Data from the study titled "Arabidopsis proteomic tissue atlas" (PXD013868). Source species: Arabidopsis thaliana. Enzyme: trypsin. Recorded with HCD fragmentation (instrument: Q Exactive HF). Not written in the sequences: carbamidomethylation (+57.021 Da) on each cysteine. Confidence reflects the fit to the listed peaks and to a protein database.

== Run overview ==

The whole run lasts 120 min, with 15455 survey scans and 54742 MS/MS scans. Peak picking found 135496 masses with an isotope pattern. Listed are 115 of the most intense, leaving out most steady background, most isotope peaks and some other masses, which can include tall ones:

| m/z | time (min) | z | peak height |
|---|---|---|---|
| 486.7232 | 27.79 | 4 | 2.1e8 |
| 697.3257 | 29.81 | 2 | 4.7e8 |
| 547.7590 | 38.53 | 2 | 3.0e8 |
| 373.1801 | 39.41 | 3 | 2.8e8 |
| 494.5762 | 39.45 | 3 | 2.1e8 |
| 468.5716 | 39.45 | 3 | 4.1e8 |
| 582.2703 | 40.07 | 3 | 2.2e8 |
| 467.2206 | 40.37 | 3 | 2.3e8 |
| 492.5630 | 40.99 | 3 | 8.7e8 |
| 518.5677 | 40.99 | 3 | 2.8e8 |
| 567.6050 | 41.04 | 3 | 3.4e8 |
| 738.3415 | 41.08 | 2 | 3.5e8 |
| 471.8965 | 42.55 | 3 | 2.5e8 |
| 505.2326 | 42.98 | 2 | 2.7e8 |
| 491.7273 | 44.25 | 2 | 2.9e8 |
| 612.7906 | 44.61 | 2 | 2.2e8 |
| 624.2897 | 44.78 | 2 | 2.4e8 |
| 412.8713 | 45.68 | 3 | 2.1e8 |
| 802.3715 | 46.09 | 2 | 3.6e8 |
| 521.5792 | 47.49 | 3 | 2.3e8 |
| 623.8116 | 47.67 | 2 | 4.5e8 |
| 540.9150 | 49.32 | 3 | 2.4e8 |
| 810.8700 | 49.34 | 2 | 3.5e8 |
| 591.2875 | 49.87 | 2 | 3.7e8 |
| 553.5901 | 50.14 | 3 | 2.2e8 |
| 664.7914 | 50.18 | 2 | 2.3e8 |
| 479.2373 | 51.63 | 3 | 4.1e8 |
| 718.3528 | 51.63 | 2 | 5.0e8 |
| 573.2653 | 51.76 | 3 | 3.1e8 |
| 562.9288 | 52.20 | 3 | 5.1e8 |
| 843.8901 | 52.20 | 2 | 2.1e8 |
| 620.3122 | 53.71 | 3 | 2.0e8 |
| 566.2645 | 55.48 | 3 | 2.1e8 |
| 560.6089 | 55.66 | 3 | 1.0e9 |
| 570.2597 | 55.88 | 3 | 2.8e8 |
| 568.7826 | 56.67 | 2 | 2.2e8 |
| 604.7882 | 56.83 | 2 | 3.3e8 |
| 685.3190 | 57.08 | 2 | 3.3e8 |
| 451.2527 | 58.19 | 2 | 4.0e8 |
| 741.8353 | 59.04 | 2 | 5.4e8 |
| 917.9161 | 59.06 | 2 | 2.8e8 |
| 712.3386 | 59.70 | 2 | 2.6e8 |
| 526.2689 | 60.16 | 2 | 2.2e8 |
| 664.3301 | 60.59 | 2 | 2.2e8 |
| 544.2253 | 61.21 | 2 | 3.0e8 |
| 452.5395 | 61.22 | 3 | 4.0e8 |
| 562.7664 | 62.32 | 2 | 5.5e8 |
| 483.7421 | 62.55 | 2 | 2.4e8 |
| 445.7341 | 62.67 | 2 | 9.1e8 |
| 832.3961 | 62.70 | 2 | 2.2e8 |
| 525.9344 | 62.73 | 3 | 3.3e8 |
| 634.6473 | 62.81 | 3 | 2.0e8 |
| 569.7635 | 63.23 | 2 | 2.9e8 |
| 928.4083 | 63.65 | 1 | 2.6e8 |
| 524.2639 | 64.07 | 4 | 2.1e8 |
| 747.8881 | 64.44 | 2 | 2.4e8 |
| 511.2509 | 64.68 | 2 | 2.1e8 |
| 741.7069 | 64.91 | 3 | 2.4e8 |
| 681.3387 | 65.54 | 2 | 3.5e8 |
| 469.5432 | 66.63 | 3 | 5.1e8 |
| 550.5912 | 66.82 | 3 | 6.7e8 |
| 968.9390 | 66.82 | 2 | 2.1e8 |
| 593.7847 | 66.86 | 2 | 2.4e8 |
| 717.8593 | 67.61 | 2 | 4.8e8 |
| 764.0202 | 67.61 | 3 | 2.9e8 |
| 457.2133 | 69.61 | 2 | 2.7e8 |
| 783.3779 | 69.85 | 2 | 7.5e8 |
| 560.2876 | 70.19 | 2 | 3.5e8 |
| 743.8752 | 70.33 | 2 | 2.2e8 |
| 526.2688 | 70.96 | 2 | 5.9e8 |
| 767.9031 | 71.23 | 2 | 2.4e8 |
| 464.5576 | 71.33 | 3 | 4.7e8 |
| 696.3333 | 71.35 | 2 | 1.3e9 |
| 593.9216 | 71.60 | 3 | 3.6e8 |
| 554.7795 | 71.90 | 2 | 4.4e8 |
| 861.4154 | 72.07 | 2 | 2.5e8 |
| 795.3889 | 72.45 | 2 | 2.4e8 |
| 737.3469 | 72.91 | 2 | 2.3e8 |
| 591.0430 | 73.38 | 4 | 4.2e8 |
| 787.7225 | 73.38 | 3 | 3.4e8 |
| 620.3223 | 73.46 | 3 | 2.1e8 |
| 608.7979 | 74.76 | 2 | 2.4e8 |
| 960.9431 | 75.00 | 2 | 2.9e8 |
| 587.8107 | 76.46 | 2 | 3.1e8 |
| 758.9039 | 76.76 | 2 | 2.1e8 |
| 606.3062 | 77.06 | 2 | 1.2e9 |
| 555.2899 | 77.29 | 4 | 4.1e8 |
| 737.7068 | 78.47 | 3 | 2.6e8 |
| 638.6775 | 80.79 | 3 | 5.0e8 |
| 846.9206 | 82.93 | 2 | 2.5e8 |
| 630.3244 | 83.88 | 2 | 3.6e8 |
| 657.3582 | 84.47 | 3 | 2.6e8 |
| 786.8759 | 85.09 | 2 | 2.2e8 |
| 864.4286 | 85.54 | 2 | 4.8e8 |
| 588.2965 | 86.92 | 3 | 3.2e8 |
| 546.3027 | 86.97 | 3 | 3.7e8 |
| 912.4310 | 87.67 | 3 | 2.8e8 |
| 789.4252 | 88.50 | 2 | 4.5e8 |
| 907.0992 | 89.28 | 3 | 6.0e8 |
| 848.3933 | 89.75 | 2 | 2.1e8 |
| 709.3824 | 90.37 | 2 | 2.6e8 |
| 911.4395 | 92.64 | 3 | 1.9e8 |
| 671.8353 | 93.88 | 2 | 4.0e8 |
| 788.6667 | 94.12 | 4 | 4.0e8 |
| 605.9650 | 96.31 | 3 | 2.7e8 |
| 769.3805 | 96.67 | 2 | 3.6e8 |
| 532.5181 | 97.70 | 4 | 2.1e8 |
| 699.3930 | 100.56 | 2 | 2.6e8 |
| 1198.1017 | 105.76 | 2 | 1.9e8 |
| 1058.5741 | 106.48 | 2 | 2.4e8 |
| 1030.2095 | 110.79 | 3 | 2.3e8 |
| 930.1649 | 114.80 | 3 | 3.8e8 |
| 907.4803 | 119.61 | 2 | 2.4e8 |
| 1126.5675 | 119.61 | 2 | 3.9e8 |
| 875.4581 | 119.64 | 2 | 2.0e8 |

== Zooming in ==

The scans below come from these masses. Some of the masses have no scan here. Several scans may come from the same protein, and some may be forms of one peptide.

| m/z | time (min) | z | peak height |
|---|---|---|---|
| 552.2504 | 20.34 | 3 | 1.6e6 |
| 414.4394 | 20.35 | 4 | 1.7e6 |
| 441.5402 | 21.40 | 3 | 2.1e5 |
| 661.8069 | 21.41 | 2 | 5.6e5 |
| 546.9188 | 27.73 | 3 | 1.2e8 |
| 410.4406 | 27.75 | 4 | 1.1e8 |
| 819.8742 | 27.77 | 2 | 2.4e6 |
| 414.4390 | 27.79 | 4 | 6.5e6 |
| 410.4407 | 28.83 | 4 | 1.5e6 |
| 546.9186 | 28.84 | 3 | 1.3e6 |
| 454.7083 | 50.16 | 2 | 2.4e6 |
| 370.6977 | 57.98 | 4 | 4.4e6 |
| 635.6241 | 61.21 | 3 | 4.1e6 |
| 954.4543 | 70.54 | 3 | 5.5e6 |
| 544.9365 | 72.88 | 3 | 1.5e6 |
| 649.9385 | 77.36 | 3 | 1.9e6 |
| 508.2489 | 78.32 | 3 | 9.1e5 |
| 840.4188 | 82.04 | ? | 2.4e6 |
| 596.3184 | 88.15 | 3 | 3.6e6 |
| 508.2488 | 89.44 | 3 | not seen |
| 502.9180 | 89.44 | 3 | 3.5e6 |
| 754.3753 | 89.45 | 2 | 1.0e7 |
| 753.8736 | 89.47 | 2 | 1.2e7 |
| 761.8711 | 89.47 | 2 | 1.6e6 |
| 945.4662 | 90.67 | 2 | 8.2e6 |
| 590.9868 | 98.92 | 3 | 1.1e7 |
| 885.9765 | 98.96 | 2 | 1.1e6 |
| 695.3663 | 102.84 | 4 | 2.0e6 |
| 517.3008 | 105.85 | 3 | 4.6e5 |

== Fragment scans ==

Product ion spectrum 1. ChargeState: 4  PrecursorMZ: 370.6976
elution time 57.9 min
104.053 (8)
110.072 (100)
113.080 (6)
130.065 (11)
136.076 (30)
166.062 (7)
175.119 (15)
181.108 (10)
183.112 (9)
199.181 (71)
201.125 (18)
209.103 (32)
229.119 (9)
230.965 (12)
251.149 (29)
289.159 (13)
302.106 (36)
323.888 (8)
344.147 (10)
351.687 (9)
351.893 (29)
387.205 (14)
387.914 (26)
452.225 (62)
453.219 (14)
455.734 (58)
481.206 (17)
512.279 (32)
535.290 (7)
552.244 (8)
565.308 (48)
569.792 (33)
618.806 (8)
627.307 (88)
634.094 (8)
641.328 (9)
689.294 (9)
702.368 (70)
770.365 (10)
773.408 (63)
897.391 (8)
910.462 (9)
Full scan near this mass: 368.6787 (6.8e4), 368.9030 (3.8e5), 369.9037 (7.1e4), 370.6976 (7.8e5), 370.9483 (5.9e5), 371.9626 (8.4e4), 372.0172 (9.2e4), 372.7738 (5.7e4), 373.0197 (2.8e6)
Sequences that fit:
- ILDDLHAHLYNR, firm, 99%
Fragment annotation:
  175.119 y1
  289.159 y2
  452.225 y3
  565.308 y4
  702.368 y5
  351.687 y5++
  773.408 y6
  387.205 y6++
  910.462 y7
  455.734 y7++
  512.279 y8++
  569.792 y9++
  627.307 y10++
  199.181 a2
  181.108 internal HA-CO
  201.125 internal LD-CO
  209.103 internal HA
  229.119 internal LD
  251.149 internal LH
  344.147 internal LDD
  481.206 internal DDLH
  110.072 imm H
  136.076 imm Y

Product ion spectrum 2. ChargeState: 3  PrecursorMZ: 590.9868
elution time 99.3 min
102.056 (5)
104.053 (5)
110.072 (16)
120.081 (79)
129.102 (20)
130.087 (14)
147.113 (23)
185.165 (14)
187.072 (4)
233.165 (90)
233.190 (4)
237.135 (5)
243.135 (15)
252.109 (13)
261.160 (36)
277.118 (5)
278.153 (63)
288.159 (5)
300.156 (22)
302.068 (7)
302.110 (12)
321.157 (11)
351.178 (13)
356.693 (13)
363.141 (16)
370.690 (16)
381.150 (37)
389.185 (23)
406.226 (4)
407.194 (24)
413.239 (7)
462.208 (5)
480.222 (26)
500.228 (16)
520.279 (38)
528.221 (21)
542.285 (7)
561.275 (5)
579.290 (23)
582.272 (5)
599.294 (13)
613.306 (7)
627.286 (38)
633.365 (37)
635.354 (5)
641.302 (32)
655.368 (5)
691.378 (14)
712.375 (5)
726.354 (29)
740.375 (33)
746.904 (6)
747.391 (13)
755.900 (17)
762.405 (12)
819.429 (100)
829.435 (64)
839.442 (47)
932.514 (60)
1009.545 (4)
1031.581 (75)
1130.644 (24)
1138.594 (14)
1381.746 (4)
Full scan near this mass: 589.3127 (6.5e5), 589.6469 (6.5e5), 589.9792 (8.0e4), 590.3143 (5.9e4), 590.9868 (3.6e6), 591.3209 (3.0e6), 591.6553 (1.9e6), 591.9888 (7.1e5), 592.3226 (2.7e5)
Sequences that fit:
- IFENHVVIGELLEMK, firm, 99%
Fragment annotation:
  147.113 y1
  278.153 y2
  407.194 y3
  520.279 y4
  633.365 y5
  762.405 y6
  819.429 y7
  932.514 y8
  1031.581 y9
  1130.644 y10
  1381.746 y12
  691.378 y12++
  755.900 y13++
  829.435 y14++
  261.160 b2
  641.302 b5
  321.157 b5++
  740.375 b6
  370.690 b6++
  839.442 b7
  1009.545 b9
  1138.594 b10
  129.102 y1-H2O
  130.087 y1-NH3
  389.185 y3-H2O
  233.165 a2
  613.306 a5
  712.375 a6
  187.072 internal GE
  237.135 internal HV
  243.135 internal EL
  252.109 internal NH
  277.118 internal FE
  300.156 internal IGE
  351.178 internal NHV
  363.141 internal ENH-H2O
  381.150 internal ENH
  413.239 internal IGEL
  480.222 internal ENHV
  528.221 internal FENH
  102.056 imm E
  104.053 imm M
  110.072 imm H
  120.081 imm F

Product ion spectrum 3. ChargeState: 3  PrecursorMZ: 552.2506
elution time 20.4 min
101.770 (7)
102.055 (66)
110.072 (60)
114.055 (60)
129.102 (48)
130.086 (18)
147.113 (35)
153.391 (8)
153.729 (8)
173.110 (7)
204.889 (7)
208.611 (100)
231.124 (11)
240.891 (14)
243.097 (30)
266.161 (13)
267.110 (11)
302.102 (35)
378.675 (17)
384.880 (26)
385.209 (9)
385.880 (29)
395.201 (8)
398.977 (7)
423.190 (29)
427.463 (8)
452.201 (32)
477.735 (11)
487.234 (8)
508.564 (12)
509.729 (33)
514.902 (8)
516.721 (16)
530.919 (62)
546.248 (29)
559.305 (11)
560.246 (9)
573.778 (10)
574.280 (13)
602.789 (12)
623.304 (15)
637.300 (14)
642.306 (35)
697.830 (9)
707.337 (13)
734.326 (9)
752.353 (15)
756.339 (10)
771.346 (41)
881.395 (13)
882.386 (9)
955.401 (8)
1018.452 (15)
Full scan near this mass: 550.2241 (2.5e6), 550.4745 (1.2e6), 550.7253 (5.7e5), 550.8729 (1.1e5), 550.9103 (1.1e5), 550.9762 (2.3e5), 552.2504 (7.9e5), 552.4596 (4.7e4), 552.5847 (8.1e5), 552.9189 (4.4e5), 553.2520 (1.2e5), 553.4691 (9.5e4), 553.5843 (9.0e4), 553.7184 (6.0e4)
Sequences that fit:
- [Acetyl]-AEEHKHEESIM[Oxidation]EK, firm, 99%
Fragment annotation:
  147.113 y1
  423.190 y3
  623.304 y5
  752.353 y6
  881.395 y7
  1018.452 y8
  509.729 y8++
  573.778 y9++
  642.306 y10++
  771.346 y12++
  114.055 b1
  243.097 b2
  637.300 b5
  452.201 b7++
  516.721 b8++
  560.246 b9++
  129.102 y1-H2O
  130.086 y1-NH3
  559.305 y5-CH4SO
  734.326 y6-H2O
  697.830 y11-H2O++
  756.339 b6-H2O
  378.675 b6-H2O++
  530.919 precursor-CH4SO+++
  546.248 precursor-H2O+++
  266.161 internal HK
  267.110 internal EH
  395.201 internal EHK
  102.055 imm E
  110.072 imm H
  574.280 y9++ isotope

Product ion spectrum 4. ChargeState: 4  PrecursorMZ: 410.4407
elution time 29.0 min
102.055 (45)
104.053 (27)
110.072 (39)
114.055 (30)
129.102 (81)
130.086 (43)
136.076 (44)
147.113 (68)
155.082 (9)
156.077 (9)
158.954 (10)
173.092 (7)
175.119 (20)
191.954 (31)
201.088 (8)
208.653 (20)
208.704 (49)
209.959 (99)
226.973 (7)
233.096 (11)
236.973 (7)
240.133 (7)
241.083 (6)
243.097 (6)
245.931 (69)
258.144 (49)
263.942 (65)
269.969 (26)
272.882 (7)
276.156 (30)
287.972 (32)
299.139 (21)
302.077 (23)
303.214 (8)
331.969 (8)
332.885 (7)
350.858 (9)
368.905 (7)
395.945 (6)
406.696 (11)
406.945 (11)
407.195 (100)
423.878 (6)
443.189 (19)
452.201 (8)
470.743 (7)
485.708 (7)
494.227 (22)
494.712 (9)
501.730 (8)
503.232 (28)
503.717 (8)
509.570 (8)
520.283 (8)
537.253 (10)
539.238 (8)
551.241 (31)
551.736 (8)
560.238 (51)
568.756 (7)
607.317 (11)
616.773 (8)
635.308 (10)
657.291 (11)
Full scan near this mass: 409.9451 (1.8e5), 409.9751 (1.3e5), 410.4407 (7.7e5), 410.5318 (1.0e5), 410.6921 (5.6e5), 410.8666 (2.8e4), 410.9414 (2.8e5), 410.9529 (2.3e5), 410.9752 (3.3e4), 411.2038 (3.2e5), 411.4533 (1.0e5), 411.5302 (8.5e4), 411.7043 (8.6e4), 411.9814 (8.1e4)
Relative to scan 3, this peptide measures about 16.00 Da lighter. Recurring here: that scan's b1, b2, b7++, b9++ and y1. Shifted by that mass, divided by the ion's charge: that scan's y3 to 407.195, y5 to 607.317, y8++ to 501.730.
Sequences that fit:
- [Acetyl]-AEEHKHEESIMEK, firm, 99%
Fragment annotation:
  147.113 y1
  276.156 y2
  407.195 y3
  520.283 y4
  607.317 y5
  501.730 y8++
  114.055 b1
  243.097 b2
  452.201 b7++
  560.238 b9++
  616.773 b10++
  129.102 y1-H2O
  130.086 y1-NH3
  258.144 y2-H2O
  443.189 b7-H2O++
  551.241 b9-H2O++
  102.055 imm E
  104.053 imm M
  110.072 imm H

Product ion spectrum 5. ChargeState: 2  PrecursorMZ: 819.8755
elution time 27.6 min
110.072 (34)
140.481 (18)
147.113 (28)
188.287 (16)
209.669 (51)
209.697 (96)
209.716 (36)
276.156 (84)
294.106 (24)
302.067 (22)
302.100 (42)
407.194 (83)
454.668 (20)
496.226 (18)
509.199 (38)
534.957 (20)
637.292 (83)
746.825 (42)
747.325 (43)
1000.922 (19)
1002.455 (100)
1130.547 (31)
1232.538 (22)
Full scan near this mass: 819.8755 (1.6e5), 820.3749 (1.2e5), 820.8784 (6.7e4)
The same neutral mass as scan 4, at another charge. Shared peaks include scan 4's y1, y2 and y3.
Sequences that fit:
- [Acetyl]-AEEHKHEESIMEK, good, 90%
Fragment annotation:
  147.113 y1
  276.156 y2
  407.194 y3
  1002.455 y8
  1130.547 y9
  509.199 b4
  637.292 b5
  1232.538 b10
  746.825 b12++
  110.072 imm H
  747.325 b12++ isotope

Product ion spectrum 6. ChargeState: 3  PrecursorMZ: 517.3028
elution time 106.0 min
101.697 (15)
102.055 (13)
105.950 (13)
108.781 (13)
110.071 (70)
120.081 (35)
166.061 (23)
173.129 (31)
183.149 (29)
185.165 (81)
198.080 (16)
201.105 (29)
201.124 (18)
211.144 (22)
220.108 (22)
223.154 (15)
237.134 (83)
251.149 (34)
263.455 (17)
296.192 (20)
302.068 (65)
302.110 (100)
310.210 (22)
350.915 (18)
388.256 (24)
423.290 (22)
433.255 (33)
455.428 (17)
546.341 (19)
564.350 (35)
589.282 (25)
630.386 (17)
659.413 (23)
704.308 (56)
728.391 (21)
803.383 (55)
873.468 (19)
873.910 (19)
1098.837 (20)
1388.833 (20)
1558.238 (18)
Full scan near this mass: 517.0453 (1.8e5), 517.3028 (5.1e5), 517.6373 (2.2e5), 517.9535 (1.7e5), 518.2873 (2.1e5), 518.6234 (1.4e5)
Sequences that fit:
- HIISLLDQIEGIAK, good, 90%
Fragment annotation:
  388.256 y4
  630.386 y6
  873.468 y8
  251.149 b2
  564.350 b5
  201.124 y2-NH3
  433.255 b4-H2O
  546.341 b5-H2O
  223.154 a2
  102.055 imm E
  110.071 imm H

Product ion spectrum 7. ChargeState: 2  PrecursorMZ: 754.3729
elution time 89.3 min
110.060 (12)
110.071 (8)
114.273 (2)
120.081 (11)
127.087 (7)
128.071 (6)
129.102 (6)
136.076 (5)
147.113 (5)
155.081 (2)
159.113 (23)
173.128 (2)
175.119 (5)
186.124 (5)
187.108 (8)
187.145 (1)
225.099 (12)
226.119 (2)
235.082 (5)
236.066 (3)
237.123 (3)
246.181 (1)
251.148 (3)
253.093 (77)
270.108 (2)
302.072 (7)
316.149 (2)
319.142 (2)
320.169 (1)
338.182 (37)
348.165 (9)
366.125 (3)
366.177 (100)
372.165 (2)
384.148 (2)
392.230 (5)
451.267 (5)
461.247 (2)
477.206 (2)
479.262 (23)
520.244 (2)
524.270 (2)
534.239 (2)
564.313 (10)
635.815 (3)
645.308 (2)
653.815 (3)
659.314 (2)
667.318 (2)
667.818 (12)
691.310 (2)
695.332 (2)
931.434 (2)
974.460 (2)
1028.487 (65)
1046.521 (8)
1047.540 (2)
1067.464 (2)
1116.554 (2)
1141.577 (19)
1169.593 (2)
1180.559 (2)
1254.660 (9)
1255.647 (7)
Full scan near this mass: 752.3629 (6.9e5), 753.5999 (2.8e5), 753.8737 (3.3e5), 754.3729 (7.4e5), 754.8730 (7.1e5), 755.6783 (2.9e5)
Sequences that fit:
- DHLLPTMFVDYR at M+1, firm, 99%
Fragment annotation:
  175.119 y1
  338.182 y2
  931.434 y7
  1028.487 y8
  1141.577 y9
  1254.660 y10
  253.093 b2
  366.177 b3
  479.262 b4
  320.169 y2-H2O
  235.082 b2-H2O
  348.165 b3-H2O
  461.247 b4-H2O
  225.099 a2
  451.267 a4
  251.148 internal HL
  691.310 internal PTMFVD
  110.071 imm H
  120.081 imm F
  136.076 imm Y

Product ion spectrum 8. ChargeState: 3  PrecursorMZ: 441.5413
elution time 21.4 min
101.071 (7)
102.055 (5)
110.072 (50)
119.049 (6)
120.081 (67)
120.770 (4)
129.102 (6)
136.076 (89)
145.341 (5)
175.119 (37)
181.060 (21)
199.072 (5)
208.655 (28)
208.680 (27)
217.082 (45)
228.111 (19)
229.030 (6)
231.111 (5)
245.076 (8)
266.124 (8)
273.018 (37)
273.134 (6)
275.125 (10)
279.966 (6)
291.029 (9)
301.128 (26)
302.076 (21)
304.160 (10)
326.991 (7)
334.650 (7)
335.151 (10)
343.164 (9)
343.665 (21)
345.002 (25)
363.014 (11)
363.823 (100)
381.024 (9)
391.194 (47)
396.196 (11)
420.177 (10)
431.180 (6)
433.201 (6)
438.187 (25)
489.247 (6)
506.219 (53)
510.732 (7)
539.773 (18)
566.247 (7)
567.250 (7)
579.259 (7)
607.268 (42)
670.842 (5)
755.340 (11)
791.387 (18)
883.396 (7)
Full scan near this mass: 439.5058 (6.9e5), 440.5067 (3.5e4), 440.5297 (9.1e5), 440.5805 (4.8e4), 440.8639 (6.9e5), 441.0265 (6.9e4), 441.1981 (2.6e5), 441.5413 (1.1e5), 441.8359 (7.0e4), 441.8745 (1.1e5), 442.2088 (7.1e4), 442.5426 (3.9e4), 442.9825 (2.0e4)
Sequences that fit:
- DETSVTEKEER, firm, 99%
Fragment annotation:
  175.119 y1
  304.160 y2
  433.201 y3
  791.387 y6
  396.196 y6++
  489.247 y8++
  539.773 y9++
  245.076 b2
  217.082 a2
  102.055 imm E
Looks chimeric with: YHHQFTDSER, 3+, precursor 440.53. Ions: b2 301.128, y3 391.194, b3 438.187, y4 506.219, b4 566.247, y5 607.268

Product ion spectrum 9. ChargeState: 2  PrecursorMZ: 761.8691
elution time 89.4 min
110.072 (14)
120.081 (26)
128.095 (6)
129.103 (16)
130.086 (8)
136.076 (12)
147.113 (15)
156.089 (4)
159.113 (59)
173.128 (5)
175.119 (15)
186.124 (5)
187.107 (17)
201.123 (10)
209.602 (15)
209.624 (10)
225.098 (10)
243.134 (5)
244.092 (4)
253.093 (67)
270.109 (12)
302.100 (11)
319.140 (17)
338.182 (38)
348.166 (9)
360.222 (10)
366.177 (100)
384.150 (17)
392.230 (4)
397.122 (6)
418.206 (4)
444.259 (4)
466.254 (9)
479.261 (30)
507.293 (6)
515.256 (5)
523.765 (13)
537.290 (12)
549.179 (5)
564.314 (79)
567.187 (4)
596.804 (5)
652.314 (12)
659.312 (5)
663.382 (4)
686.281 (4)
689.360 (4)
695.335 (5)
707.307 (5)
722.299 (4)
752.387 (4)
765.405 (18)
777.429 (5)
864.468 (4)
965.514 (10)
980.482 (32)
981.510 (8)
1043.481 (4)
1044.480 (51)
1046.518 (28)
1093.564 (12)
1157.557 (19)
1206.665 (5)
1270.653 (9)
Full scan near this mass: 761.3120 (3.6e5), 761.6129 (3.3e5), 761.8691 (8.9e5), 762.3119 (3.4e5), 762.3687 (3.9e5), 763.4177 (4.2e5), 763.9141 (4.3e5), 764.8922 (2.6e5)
Sequences that fit:
- DHLLPTM[Oxidation]FVDYR, good, 90%
Fragment annotation:
  175.119 y1
  338.182 y2
  1044.480 y8
  1157.557 y9
  1270.653 y10
  253.093 b2
  366.177 b3
  479.261 b4
  980.482 y8-CH4SO
  1093.564 y9-CH4SO
  348.166 b3-H2O
  225.098 a2
  707.307 internal PTM[Oxidation]FVD
  110.072 imm H
  120.081 imm F
  136.076 imm Y

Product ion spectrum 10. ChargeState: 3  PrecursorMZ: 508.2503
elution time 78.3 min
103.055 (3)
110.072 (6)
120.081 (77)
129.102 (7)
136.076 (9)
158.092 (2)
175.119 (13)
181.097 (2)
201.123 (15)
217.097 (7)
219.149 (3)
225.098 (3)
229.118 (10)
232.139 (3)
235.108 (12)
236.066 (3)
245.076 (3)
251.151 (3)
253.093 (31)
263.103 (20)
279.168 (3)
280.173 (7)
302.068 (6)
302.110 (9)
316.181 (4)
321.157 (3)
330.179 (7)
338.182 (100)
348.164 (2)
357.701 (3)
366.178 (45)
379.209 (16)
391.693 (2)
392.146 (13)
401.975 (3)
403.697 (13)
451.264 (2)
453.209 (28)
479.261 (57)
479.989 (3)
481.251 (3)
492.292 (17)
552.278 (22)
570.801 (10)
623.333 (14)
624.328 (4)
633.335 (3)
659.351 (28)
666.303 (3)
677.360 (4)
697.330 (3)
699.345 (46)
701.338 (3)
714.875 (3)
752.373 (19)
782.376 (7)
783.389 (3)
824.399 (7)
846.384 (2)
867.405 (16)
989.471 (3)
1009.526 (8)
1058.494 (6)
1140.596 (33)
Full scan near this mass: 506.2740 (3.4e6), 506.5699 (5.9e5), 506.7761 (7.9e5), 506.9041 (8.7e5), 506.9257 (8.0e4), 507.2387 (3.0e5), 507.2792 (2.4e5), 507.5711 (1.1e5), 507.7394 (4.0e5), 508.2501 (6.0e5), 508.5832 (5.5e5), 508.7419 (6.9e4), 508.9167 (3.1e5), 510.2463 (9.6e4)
The same neutral mass as scan 9, at another charge, but 11 min earlier. The peaks in common include that scan's b2, b3, b4, y1 and y2.
Sequences that fit:
- DHLLPTM[Oxidation]FVDYR, firm, 99%
Fragment annotation:
  175.119 y1
  338.182 y2
  453.209 y3
  552.278 y4
  699.345 y5
  846.384 y6
  253.093 b2
  366.178 b3
  479.261 b4
  677.360 b6
  824.399 b7
  158.092 y1-NH3
  321.157 y2-NH3
  348.164 b3-H2O
  659.351 b6-H2O
  330.179 b6-H2O++
  403.697 b7-H2O++
  225.098 a2
  451.264 a4
  251.151 internal HL
  110.072 imm H
  120.081 imm F
  136.076 imm Y
Looks chimeric with: FDEMIFGR, 2+, precursor 507.74. Ions: y2 232.139, b2 263.103, y3 379.209, b3 392.146, y4 492.292, y5 623.333, y6 752.373, y7 867.405

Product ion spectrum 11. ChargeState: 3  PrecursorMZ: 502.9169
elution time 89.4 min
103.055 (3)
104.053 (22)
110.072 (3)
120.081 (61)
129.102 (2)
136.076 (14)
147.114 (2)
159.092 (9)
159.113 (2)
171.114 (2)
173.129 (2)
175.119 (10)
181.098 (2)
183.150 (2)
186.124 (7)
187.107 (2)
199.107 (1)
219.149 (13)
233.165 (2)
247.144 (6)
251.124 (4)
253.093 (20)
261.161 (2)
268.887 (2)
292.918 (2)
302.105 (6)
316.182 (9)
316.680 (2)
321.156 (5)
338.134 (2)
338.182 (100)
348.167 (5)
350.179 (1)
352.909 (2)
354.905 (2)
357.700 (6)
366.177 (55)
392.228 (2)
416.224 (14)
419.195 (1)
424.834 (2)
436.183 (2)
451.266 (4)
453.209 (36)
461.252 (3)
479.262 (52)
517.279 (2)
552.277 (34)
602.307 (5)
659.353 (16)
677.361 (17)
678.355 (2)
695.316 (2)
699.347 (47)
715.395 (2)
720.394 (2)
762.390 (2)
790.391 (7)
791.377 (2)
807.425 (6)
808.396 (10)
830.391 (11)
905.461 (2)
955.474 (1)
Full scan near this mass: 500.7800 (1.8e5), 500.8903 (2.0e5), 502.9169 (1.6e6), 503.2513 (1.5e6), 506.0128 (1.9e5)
Against scan 9, the neutral mass is about 15.99 Da lighter. Shared peaks include scan 9's b2, b3, b4, y1 and y2.
Sequences that fit:
- DHLLPTMFVDYR, firm, 99%
Fragment annotation:
  175.119 y1
  338.182 y2
  453.209 y3
  552.277 y4
  699.347 y5
  350.179 y5++
  830.391 y6
  253.093 b2
  366.177 b3
  479.262 b4
  677.361 b6
  808.396 b7
  955.474 b8
  321.156 y2-NH3
  436.183 y3-NH3
  348.167 b3-H2O
  461.252 b4-H2O
  659.353 b6-H2O
  790.391 b7-H2O
  451.266 a4
  171.114 internal PT-CO
  181.098 internal PT-H2O
  199.107 internal PT
  219.149 internal FV-CO
  247.144 internal FV
  104.053 imm M
  110.072 imm H
  120.081 imm F
  136.076 imm Y

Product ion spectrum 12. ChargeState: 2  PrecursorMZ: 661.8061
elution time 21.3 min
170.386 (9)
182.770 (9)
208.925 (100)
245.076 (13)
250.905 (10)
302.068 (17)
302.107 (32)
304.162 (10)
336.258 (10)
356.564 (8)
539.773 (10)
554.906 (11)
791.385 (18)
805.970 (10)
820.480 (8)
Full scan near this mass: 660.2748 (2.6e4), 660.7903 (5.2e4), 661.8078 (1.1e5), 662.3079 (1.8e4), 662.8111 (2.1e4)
Same neutral mass as scan 8, in a different charge state and at about the same time. Recurring here: that scan's b2, y2, y6 and y9++.
Sequences that fit:
- DETSVTEKEER, good, 90%
Fragment annotation:
  304.162 y2
  791.385 y6
  539.773 y9++
  245.076 b2

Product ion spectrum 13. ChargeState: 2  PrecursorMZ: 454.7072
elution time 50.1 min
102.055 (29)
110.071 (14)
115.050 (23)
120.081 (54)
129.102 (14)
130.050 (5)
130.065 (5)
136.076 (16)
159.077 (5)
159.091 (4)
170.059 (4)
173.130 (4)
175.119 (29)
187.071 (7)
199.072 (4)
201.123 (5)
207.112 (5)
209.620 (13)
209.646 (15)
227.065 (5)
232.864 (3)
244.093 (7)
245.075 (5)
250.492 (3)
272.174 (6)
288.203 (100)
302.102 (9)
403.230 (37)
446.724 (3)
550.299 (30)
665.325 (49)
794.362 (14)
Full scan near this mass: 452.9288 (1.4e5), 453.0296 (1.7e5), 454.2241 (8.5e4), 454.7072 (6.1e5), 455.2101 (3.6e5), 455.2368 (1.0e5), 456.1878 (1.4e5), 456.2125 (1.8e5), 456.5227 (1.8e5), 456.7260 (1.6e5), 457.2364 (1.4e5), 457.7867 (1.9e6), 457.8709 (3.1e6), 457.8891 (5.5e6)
Sequences that fit:
- GGEDFDIR, tentative, 50%
- ENDFDLR, tentative, 45%
Fragment annotation for the leading candidate:
  175.119 y1
  288.203 y2
  403.230 y3
  550.299 y4
  665.325 y5
  794.362 y6
  115.050 b2
  244.093 b3
  159.077 internal GE-CO
  187.071 internal GE
  227.065 internal ED-H2O
  245.075 internal ED
  102.055 imm E
  120.081 imm F

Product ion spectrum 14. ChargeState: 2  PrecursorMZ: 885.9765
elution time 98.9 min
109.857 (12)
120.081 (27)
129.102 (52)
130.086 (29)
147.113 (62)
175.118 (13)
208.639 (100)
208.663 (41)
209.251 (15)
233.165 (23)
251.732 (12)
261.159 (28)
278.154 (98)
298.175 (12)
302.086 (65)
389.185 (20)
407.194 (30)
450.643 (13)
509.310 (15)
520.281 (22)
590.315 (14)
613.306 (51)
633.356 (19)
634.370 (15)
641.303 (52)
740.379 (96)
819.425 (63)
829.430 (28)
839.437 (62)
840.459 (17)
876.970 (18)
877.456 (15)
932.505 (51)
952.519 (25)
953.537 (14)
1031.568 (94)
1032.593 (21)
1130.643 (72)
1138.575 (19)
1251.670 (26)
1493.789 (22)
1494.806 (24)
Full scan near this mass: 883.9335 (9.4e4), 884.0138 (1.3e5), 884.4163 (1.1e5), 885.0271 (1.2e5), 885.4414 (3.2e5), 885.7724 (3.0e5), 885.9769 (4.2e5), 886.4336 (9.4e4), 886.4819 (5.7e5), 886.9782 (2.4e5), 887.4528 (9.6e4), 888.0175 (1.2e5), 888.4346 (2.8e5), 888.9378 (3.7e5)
The same neutral mass as scan 2, in a different charge state and at about the same time. Recurring here: that scan's y3, y4, y5, y7, y8, y9, y10 and y14++.
Sequences that fit:
- IFENHVVIGELLEMK, firm, 99%
Fragment annotation:
  147.113 y1
  278.154 y2
  407.194 y3
  520.281 y4
  633.356 y5
  819.425 y7
  932.505 y8
  1031.568 y9
  1130.643 y10
  829.430 y14++
  261.159 b2
  641.303 b5
  740.379 b6
  839.437 b7
  952.519 b8
  1138.575 b10
  1251.670 b11
  1493.789 b13
  129.102 y1-H2O
  130.086 y1-NH3
  389.185 y3-H2O
  233.165 a2
  613.306 a5
  876.970 precursor-H2O++
  877.456 precursor-NH3++
  120.081 imm F

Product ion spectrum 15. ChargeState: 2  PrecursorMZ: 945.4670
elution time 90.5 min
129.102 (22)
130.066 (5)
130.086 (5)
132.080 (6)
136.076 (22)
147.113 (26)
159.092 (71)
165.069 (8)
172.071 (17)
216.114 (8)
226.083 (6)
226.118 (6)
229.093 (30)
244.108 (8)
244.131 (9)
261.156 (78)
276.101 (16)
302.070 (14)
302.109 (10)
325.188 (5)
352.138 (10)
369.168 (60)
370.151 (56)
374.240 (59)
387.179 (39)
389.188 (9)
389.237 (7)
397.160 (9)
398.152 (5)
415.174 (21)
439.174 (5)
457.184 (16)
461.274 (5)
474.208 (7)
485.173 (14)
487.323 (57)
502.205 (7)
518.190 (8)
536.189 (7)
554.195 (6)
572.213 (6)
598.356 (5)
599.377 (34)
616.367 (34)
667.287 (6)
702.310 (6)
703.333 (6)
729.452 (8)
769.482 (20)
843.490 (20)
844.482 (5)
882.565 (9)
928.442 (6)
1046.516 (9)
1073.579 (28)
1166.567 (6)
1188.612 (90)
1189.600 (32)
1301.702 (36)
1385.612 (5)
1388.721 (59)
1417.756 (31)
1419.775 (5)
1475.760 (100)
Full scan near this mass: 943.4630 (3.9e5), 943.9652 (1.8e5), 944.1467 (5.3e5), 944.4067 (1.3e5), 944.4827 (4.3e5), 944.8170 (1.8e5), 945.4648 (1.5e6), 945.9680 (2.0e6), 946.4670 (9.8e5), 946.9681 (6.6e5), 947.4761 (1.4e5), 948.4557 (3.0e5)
Sequences that fit:
- GNGWSSLDETNLELLNK, firm, 99%
Fragment annotation:
  147.113 y1
  261.156 y2
  374.240 y3
  487.323 y4
  616.367 y5
  729.452 y6
  843.490 y7
  1073.579 y9
  1188.612 y10
  1301.702 y11
  1388.721 y12
  1475.760 y13
  172.071 b2
  229.093 b3
  415.174 b4
  502.205 b5
  129.102 y1-H2O
  130.086 y1-NH3
  244.131 y2-NH3
  598.356 y5-H2O
  397.160 b4-H2O
  398.152 b4-NH3
  485.173 b5-NH3
  572.213 b6-NH3
  1385.612 b13-H2O
  387.179 a4
  474.208 a5
  216.114 internal GW-CO
  244.108 internal GW
  159.092 imm W

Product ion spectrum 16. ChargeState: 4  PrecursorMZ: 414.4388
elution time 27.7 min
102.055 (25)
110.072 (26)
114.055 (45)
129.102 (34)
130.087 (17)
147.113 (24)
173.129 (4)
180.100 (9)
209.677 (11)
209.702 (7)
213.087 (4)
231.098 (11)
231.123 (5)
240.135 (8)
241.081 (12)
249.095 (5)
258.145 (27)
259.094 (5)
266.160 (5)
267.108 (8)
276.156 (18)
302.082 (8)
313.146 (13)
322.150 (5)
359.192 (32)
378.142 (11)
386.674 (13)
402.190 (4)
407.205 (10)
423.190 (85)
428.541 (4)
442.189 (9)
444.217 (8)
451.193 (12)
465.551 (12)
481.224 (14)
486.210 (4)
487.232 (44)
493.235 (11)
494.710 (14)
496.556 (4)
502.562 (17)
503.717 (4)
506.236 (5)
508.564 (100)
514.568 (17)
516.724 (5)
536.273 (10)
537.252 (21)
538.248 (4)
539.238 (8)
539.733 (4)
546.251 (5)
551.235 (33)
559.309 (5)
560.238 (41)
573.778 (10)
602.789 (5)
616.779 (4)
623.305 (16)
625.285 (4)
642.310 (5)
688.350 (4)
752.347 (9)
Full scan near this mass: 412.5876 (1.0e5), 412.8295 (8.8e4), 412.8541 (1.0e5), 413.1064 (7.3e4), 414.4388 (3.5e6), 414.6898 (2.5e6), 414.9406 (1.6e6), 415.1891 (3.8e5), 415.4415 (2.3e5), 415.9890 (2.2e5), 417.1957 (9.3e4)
Same neutral mass as scan 3, at another charge, but 7 min later. Recurring here: scan 3's b8++, b9++, y1, y3, y5, y6, y9++ and y10++.
Sequences that fit:
- [Acetyl]-AEEHKHEESIM[Oxidation]EK, firm, 99%
Fragment annotation:
  147.113 y1
  276.156 y2
  423.190 y3
  536.273 y4
  623.305 y5
  752.347 y6
  573.778 y9++
  642.310 y10++
  428.541 y10+++
  514.568 y12+++
  114.055 b1
  516.724 b8++
  560.238 b9++
  616.779 b10++
  129.102 y1-H2O
  130.087 y1-NH3
  258.145 y2-H2O
  359.192 y3-CH4SO
  559.309 y5-CH4SO
  688.350 y6-CH4SO
  551.235 b9-H2O++
  231.098 internal EE-CO
  241.081 internal EE-H2O
  259.094 internal EE
  266.160 internal HK
  267.108 internal EH
  102.055 imm E
  110.072 imm H

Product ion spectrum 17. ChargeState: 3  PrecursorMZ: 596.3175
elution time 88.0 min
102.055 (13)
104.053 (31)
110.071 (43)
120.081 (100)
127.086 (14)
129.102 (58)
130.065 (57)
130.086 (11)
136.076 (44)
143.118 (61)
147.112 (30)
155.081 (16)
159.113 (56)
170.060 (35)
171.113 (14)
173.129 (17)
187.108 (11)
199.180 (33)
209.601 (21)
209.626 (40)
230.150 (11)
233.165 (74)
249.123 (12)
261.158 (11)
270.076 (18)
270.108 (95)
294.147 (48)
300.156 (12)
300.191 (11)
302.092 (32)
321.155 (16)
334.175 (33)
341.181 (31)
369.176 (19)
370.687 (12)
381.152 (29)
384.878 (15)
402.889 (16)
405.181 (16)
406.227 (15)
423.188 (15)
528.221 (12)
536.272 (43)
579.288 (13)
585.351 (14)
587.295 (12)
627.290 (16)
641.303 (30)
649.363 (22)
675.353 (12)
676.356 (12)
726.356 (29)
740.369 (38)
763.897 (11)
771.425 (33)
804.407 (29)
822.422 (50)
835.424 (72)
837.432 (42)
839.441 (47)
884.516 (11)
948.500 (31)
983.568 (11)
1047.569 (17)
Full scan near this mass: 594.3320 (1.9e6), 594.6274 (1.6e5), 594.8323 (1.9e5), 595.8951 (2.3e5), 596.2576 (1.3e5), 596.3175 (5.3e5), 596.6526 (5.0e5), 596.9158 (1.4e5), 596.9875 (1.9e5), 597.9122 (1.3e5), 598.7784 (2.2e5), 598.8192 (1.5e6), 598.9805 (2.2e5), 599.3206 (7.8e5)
Against scan 2, this peptide measures about 15.99 Da heavier. Recurring here: that scan's b2, b5, b5++, b6, b6++, b7 and y1. Moved by the same mass: that scan's y2 to 294.147, y3 to 423.188, y4 to 536.272, y5 to 649.363, y7 to 835.424.
Sequences that fit:
- IFENHVVIGELLEM[Oxidation]K, firm, 99%
Fragment annotation:
  147.112 y1
  294.147 y2
  423.188 y3
  536.272 y4
  649.363 y5
  835.424 y7
  948.500 y8
  1047.569 y9
  763.897 y13++
  837.432 y14++
  261.158 b2
  641.303 b5
  321.155 b5++
  740.369 b6
  370.687 b6++
  839.441 b7
  129.102 y1-H2O
  130.086 y1-NH3
  230.150 y2-CH4SO
  405.181 y3-H2O
  771.425 y7-CH4SO
  983.568 y9-CH4SO
  822.422 b7-NH3
  233.165 a2
  143.118 internal IG-CO
  171.113 internal IG
  300.156 internal IGE
  381.152 internal ENH
  528.221 internal FENH
  102.055 imm E
  104.053 imm M
  110.071 imm H
  120.081 imm F

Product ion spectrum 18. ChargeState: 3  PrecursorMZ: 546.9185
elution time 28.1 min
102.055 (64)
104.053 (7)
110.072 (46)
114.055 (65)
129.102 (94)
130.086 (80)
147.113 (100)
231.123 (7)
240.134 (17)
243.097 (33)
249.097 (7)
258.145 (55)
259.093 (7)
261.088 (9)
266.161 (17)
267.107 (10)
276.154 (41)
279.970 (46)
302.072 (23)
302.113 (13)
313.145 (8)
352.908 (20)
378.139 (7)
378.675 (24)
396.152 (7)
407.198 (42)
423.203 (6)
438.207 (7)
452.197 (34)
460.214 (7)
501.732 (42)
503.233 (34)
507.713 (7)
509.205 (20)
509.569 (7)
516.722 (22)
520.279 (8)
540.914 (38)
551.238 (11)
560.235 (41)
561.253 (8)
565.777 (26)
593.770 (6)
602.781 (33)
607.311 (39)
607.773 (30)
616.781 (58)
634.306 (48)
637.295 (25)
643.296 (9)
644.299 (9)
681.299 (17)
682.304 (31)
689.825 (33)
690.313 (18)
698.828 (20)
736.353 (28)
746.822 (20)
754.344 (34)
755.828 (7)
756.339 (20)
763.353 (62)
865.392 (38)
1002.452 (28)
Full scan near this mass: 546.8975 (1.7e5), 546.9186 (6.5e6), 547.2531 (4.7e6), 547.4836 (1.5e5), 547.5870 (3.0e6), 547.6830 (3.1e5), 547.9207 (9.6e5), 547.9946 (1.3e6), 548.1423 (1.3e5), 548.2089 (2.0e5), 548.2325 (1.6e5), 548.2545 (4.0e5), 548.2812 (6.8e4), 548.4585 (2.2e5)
The same neutral mass as scan 4, in a different charge state. Shared peaks include scan 4's b9++, b10++, y1, y2, y3, y4, y5 and y8++.
Sequences that fit:
- [Acetyl]-AEEHKHEESIMEK, firm, 99%
Fragment annotation:
  147.113 y1
  276.154 y2
  407.198 y3
  520.279 y4
  607.311 y5
  736.353 y6
  865.392 y7
  1002.452 y8
  501.732 y8++
  565.777 y9++
  634.306 y10++
  698.828 y11++
  763.353 y12++
  114.055 b1
  243.097 b2
  509.205 b4
  637.295 b5
  452.197 b7++
  516.722 b8++
  560.235 b9++
  616.781 b10++
  682.304 b11++
  746.822 b12++
  129.102 y1-H2O
  130.086 y1-NH3
  258.145 y2-H2O
  689.825 y11-H2O++
  690.313 y11-NH3++
  754.344 y12-H2O++
  756.339 b6-H2O
  378.675 b6-H2O++
  507.713 b8-H2O++
  551.238 b9-H2O++
  607.773 b10-H2O++
  540.914 precursor-H2O+++
  249.097 internal EH-H2O
  259.093 internal EE
  261.088 internal ME
  266.161 internal HK
  267.107 internal EH
  378.139 internal EEH-H2O
  396.152 internal EEH
  102.055 imm E
  104.053 imm M
  110.072 imm H

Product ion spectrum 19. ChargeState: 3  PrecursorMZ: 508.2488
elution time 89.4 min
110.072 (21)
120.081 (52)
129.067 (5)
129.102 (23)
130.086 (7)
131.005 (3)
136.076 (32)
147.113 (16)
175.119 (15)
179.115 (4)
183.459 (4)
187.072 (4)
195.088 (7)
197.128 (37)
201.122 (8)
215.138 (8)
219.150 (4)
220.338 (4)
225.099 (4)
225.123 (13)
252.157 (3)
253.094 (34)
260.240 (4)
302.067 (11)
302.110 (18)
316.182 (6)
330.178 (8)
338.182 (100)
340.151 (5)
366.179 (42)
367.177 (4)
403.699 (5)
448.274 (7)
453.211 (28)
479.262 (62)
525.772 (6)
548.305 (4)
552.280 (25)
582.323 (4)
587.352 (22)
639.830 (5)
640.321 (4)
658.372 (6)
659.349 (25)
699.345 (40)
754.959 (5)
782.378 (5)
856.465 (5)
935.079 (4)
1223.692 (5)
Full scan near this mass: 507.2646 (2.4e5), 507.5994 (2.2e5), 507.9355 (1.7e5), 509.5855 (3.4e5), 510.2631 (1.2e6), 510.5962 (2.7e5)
The same neutral mass as scan 9, at another charge and at about the same time. The peaks in common include that scan's b2, b3, b4, y1 and y2.
Sequences that fit:
- DHLLPTM[Oxidation]FVDYR, firm, 99%
Fragment annotation:
  175.119 y1
  338.182 y2
  453.211 y3
  552.280 y4
  699.345 y5
  253.094 b2
  366.179 b3
  479.262 b4
  659.349 b6-H2O
  330.178 b6-H2O++
  403.699 b7-H2O++
  225.099 a2
  110.072 imm H
  120.081 imm F
  136.076 imm Y

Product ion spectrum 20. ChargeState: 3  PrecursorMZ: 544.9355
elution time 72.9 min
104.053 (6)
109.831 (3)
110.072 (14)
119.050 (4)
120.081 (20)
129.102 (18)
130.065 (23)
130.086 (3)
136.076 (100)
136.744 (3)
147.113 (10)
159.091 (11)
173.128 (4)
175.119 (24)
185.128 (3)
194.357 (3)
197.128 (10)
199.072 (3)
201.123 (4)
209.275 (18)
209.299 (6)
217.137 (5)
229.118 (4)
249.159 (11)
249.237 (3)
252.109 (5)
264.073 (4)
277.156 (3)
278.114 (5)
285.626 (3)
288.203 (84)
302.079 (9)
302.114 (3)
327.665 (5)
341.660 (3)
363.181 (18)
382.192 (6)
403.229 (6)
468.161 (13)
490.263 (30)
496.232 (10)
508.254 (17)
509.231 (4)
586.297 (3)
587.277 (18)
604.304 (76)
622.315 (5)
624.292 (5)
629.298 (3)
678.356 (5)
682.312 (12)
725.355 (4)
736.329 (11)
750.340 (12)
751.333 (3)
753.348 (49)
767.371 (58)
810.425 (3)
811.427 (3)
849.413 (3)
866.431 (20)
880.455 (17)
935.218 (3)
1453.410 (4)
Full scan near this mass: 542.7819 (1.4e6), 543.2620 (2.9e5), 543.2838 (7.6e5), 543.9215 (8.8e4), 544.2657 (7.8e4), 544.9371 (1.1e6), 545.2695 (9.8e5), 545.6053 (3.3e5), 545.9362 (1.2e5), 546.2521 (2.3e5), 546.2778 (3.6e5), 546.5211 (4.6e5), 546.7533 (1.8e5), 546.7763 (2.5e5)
Sequences that fit:
- MLHNWALYNSDLR, firm, 99%
Fragment annotation:
  175.119 y1
  288.203 y2
  403.229 y3
  490.263 y4
  604.304 y5
  767.371 y6
  880.455 y7
  382.192 b3
  496.232 b4
  682.312 b5
  341.660 b5++
  753.348 b6
  866.431 b7
  586.297 y5-H2O
  587.277 y5-NH3
  750.340 y6-NH3
  736.329 b6-NH3
  849.413 b7-NH3
  217.137 a2
  725.355 a6
  185.128 internal AL
  201.123 internal DL-CO
  229.118 internal DL
  249.159 internal LY-CO
  252.109 internal HN
  277.156 internal LY
  278.114 internal YN
  104.053 imm M
  110.072 imm H
  136.076 imm Y
  159.091 imm W

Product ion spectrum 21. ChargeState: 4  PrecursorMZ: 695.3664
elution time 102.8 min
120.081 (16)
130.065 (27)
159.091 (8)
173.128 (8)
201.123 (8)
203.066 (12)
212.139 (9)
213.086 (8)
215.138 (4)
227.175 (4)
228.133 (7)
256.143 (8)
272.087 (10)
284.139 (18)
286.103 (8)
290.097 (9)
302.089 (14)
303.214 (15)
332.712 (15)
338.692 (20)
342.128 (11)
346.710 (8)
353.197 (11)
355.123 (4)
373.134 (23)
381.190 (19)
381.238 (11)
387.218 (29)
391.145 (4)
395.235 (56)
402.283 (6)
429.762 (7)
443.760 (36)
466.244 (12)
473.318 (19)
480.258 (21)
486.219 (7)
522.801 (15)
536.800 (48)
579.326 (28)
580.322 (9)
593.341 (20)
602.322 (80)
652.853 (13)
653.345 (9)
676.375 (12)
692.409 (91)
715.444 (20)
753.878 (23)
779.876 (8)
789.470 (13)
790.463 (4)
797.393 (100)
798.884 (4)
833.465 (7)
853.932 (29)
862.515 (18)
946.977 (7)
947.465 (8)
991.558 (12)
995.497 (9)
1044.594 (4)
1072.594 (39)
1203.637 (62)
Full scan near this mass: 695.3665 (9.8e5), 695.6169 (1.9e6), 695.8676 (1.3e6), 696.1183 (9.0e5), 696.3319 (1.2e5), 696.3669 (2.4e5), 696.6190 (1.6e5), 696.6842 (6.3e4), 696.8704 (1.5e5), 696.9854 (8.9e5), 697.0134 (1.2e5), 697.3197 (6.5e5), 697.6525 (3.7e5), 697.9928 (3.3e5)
Sequences that fit:
- LLSHQLPPWLSDSTPDEFIEAVRK, firm, 99%
Fragment annotation:
  303.214 y2
  402.283 y3
  473.318 y4
  715.444 y6
  862.515 y7
  991.558 y8
  1203.637 y10
  602.322 y10++
  652.853 y11++
  753.878 y13++
  797.393 y14++
  853.932 y15++
  946.977 y16++
  995.497 y17++
  227.175 b2
  579.326 b5
  692.409 b6
  346.710 b6++
  789.470 b7
  395.235 b7++
  443.760 b8++
  1072.594 b9
  536.800 b9++
  593.341 b10++
  1044.594 a9
  173.128 internal LS-CO
  201.123 internal LS
  203.066 internal SD
  213.086 internal PD
  256.143 internal PW-CO
  272.087 internal SDS-H2O
  284.139 internal PW
  290.097 internal SDS
  342.128 internal PDE
  381.190 internal PPW
  391.145 internal SDST
  466.244 internal LSHQ
  120.081 imm F
  159.091 imm W

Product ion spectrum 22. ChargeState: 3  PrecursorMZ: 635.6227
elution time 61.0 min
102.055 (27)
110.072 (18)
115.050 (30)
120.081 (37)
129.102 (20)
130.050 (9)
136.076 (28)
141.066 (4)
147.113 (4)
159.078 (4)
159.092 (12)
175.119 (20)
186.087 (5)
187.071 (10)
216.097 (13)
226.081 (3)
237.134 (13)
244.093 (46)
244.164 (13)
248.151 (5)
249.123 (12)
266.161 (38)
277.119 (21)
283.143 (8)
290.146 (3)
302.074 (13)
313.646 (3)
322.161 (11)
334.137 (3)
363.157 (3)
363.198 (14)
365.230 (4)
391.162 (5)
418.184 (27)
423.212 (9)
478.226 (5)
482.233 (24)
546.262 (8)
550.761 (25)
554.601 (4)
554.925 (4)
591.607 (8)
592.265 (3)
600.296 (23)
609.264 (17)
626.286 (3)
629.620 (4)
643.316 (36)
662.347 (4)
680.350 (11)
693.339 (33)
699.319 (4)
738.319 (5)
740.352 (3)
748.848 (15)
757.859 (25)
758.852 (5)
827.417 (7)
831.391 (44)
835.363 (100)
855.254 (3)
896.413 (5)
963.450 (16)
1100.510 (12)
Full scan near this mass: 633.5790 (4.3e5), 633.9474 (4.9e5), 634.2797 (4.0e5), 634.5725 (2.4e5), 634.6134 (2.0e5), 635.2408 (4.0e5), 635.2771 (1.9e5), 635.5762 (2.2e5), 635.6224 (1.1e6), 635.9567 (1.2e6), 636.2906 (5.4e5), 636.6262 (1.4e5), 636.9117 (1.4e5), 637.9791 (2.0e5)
Sequences that fit:
- GGEFEWVHKPEMDTSR, firm, 99%
Fragment annotation:
  175.119 y1
  363.198 y3
  478.226 y4
  609.264 y5
  835.363 y7
  418.184 y7++
  963.450 y8
  482.233 y8++
  1100.510 y9
  550.761 y9++
  600.296 y10++
  693.339 y11++
  757.859 y12++
  831.391 y13++
  115.050 b2
  244.093 b3
  391.162 b4
  748.848 y12-H2O++
  226.081 b3-H2O
  216.097 a3
  629.620 precursor-H2O+++
  159.078 internal GE-CO
  187.071 internal GE
  237.134 internal VH
  249.123 internal EF-CO
  266.161 internal HK
  277.119 internal EF
  334.137 internal GEF
  365.230 internal VHK
  423.212 internal WVH
  102.055 imm E
  110.072 imm H
  120.081 imm F
  159.092 imm W

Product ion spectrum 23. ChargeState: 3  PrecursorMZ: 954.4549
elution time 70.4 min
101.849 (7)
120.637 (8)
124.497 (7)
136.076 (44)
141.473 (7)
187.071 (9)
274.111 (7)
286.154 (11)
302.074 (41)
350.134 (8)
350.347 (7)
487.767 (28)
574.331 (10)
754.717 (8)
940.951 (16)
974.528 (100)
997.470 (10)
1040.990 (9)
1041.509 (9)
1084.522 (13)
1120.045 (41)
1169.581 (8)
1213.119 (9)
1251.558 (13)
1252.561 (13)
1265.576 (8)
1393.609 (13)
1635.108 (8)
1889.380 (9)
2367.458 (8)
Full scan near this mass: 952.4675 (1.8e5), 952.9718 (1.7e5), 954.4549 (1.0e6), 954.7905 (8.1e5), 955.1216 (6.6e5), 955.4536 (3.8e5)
Sequences that fit:
- GEYSSVASSIYERDDEVPTTTAVAASR, good, 90%
Fragment annotation:
  574.331 y6
  974.528 y10
  487.767 y10++
  940.951 y17++
  1084.522 y20++
  1120.045 y21++
  1169.581 y22++
  187.071 b2
  350.134 b3
  136.076 imm Y

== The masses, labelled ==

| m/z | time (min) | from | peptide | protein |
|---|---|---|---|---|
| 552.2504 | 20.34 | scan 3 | [Acetyl]-AEEHKHEESIM[Oxidation]EK | RTNLB3 |
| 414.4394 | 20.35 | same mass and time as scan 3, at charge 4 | [Acetyl]-AEEHKHEESIM[Oxidation]EK | RTNLB3 |
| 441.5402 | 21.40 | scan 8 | DETSVTEKEER | At5g27450 |
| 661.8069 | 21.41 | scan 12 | DETSVTEKEER | At5g27450 |
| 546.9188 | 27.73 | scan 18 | [Acetyl]-AEEHKHEESIMEK | RTNLB3 |
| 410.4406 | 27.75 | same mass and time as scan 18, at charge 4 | [Acetyl]-AEEHKHEESIMEK | RTNLB3 |
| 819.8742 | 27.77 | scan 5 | [Acetyl]-AEEHKHEESIMEK | RTNLB3 |
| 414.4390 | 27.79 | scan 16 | [Acetyl]-AEEHKHEESIM[Oxidation]EK | RTNLB3 |
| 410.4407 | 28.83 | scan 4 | [Acetyl]-AEEHKHEESIMEK | RTNLB3 |
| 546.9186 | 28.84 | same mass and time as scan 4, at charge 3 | [Acetyl]-AEEHKHEESIMEK | RTNLB3 |
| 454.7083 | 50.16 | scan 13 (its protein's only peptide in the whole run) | GGEDFDIR (uncertain) | ARASP, if the peptide is right (rests on one peptide) |
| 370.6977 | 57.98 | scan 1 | ILDDLHAHLYNR | SEC8 |
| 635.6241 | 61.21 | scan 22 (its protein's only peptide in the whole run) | GGEFEWVHKPEMDTSR | hypothetical protein (A0A7G2EWL1) (rests on one peptide) |
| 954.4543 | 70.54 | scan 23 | GEYSSVASSIYERDDEVPTTTAVAASR | SEC8 |
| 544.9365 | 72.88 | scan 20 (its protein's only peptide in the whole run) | MLHNWALYNSDLR | DMT1 (rests on one peptide) |
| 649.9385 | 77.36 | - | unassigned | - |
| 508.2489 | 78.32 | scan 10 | DHLLPTM[Oxidation]FVDYR | SEC8 |
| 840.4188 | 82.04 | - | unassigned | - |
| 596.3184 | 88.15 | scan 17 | IFENHVVIGELLEM[Oxidation]K | SEC8 |
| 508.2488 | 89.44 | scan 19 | DHLLPTM[Oxidation]FVDYR | SEC8 |
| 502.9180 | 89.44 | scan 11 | DHLLPTMFVDYR | SEC8 |
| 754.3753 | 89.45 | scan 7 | DHLLPTMFVDYR at M+1 | SEC8 |
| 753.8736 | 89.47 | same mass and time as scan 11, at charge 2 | DHLLPTMFVDYR | SEC8 |
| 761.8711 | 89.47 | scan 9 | DHLLPTM[Oxidation]FVDYR | SEC8 |
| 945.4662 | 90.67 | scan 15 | GNGWSSLDETNLELLNK | At5g27450 |
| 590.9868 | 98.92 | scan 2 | IFENHVVIGELLEMK | SEC8 |
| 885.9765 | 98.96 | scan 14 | IFENHVVIGELLEMK | SEC8 |
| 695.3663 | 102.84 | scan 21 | LLSHQLPPWLSDSTPDEFIEAVRK | SEC8 |
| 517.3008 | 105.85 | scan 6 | HIISLLDQIEGIAK | SEC8 |

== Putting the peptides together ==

- Scans 1, 2, 6, 7, 9, 10, 11, 14, 17, 19, 21 and 23: 6 peptides of Exocyst complex component SEC8 (SEC8, Q93YU5). These scans cover residues 130-143, 200-238, 305-328, 460-474 and 652-663 of its 1053 residues.
- Scans 8, 12 and 15: 2 peptides of Mevalonate kinase (At5g27450, P46086). These scans cover residues 171-187 and 283-293 of its 378 residues.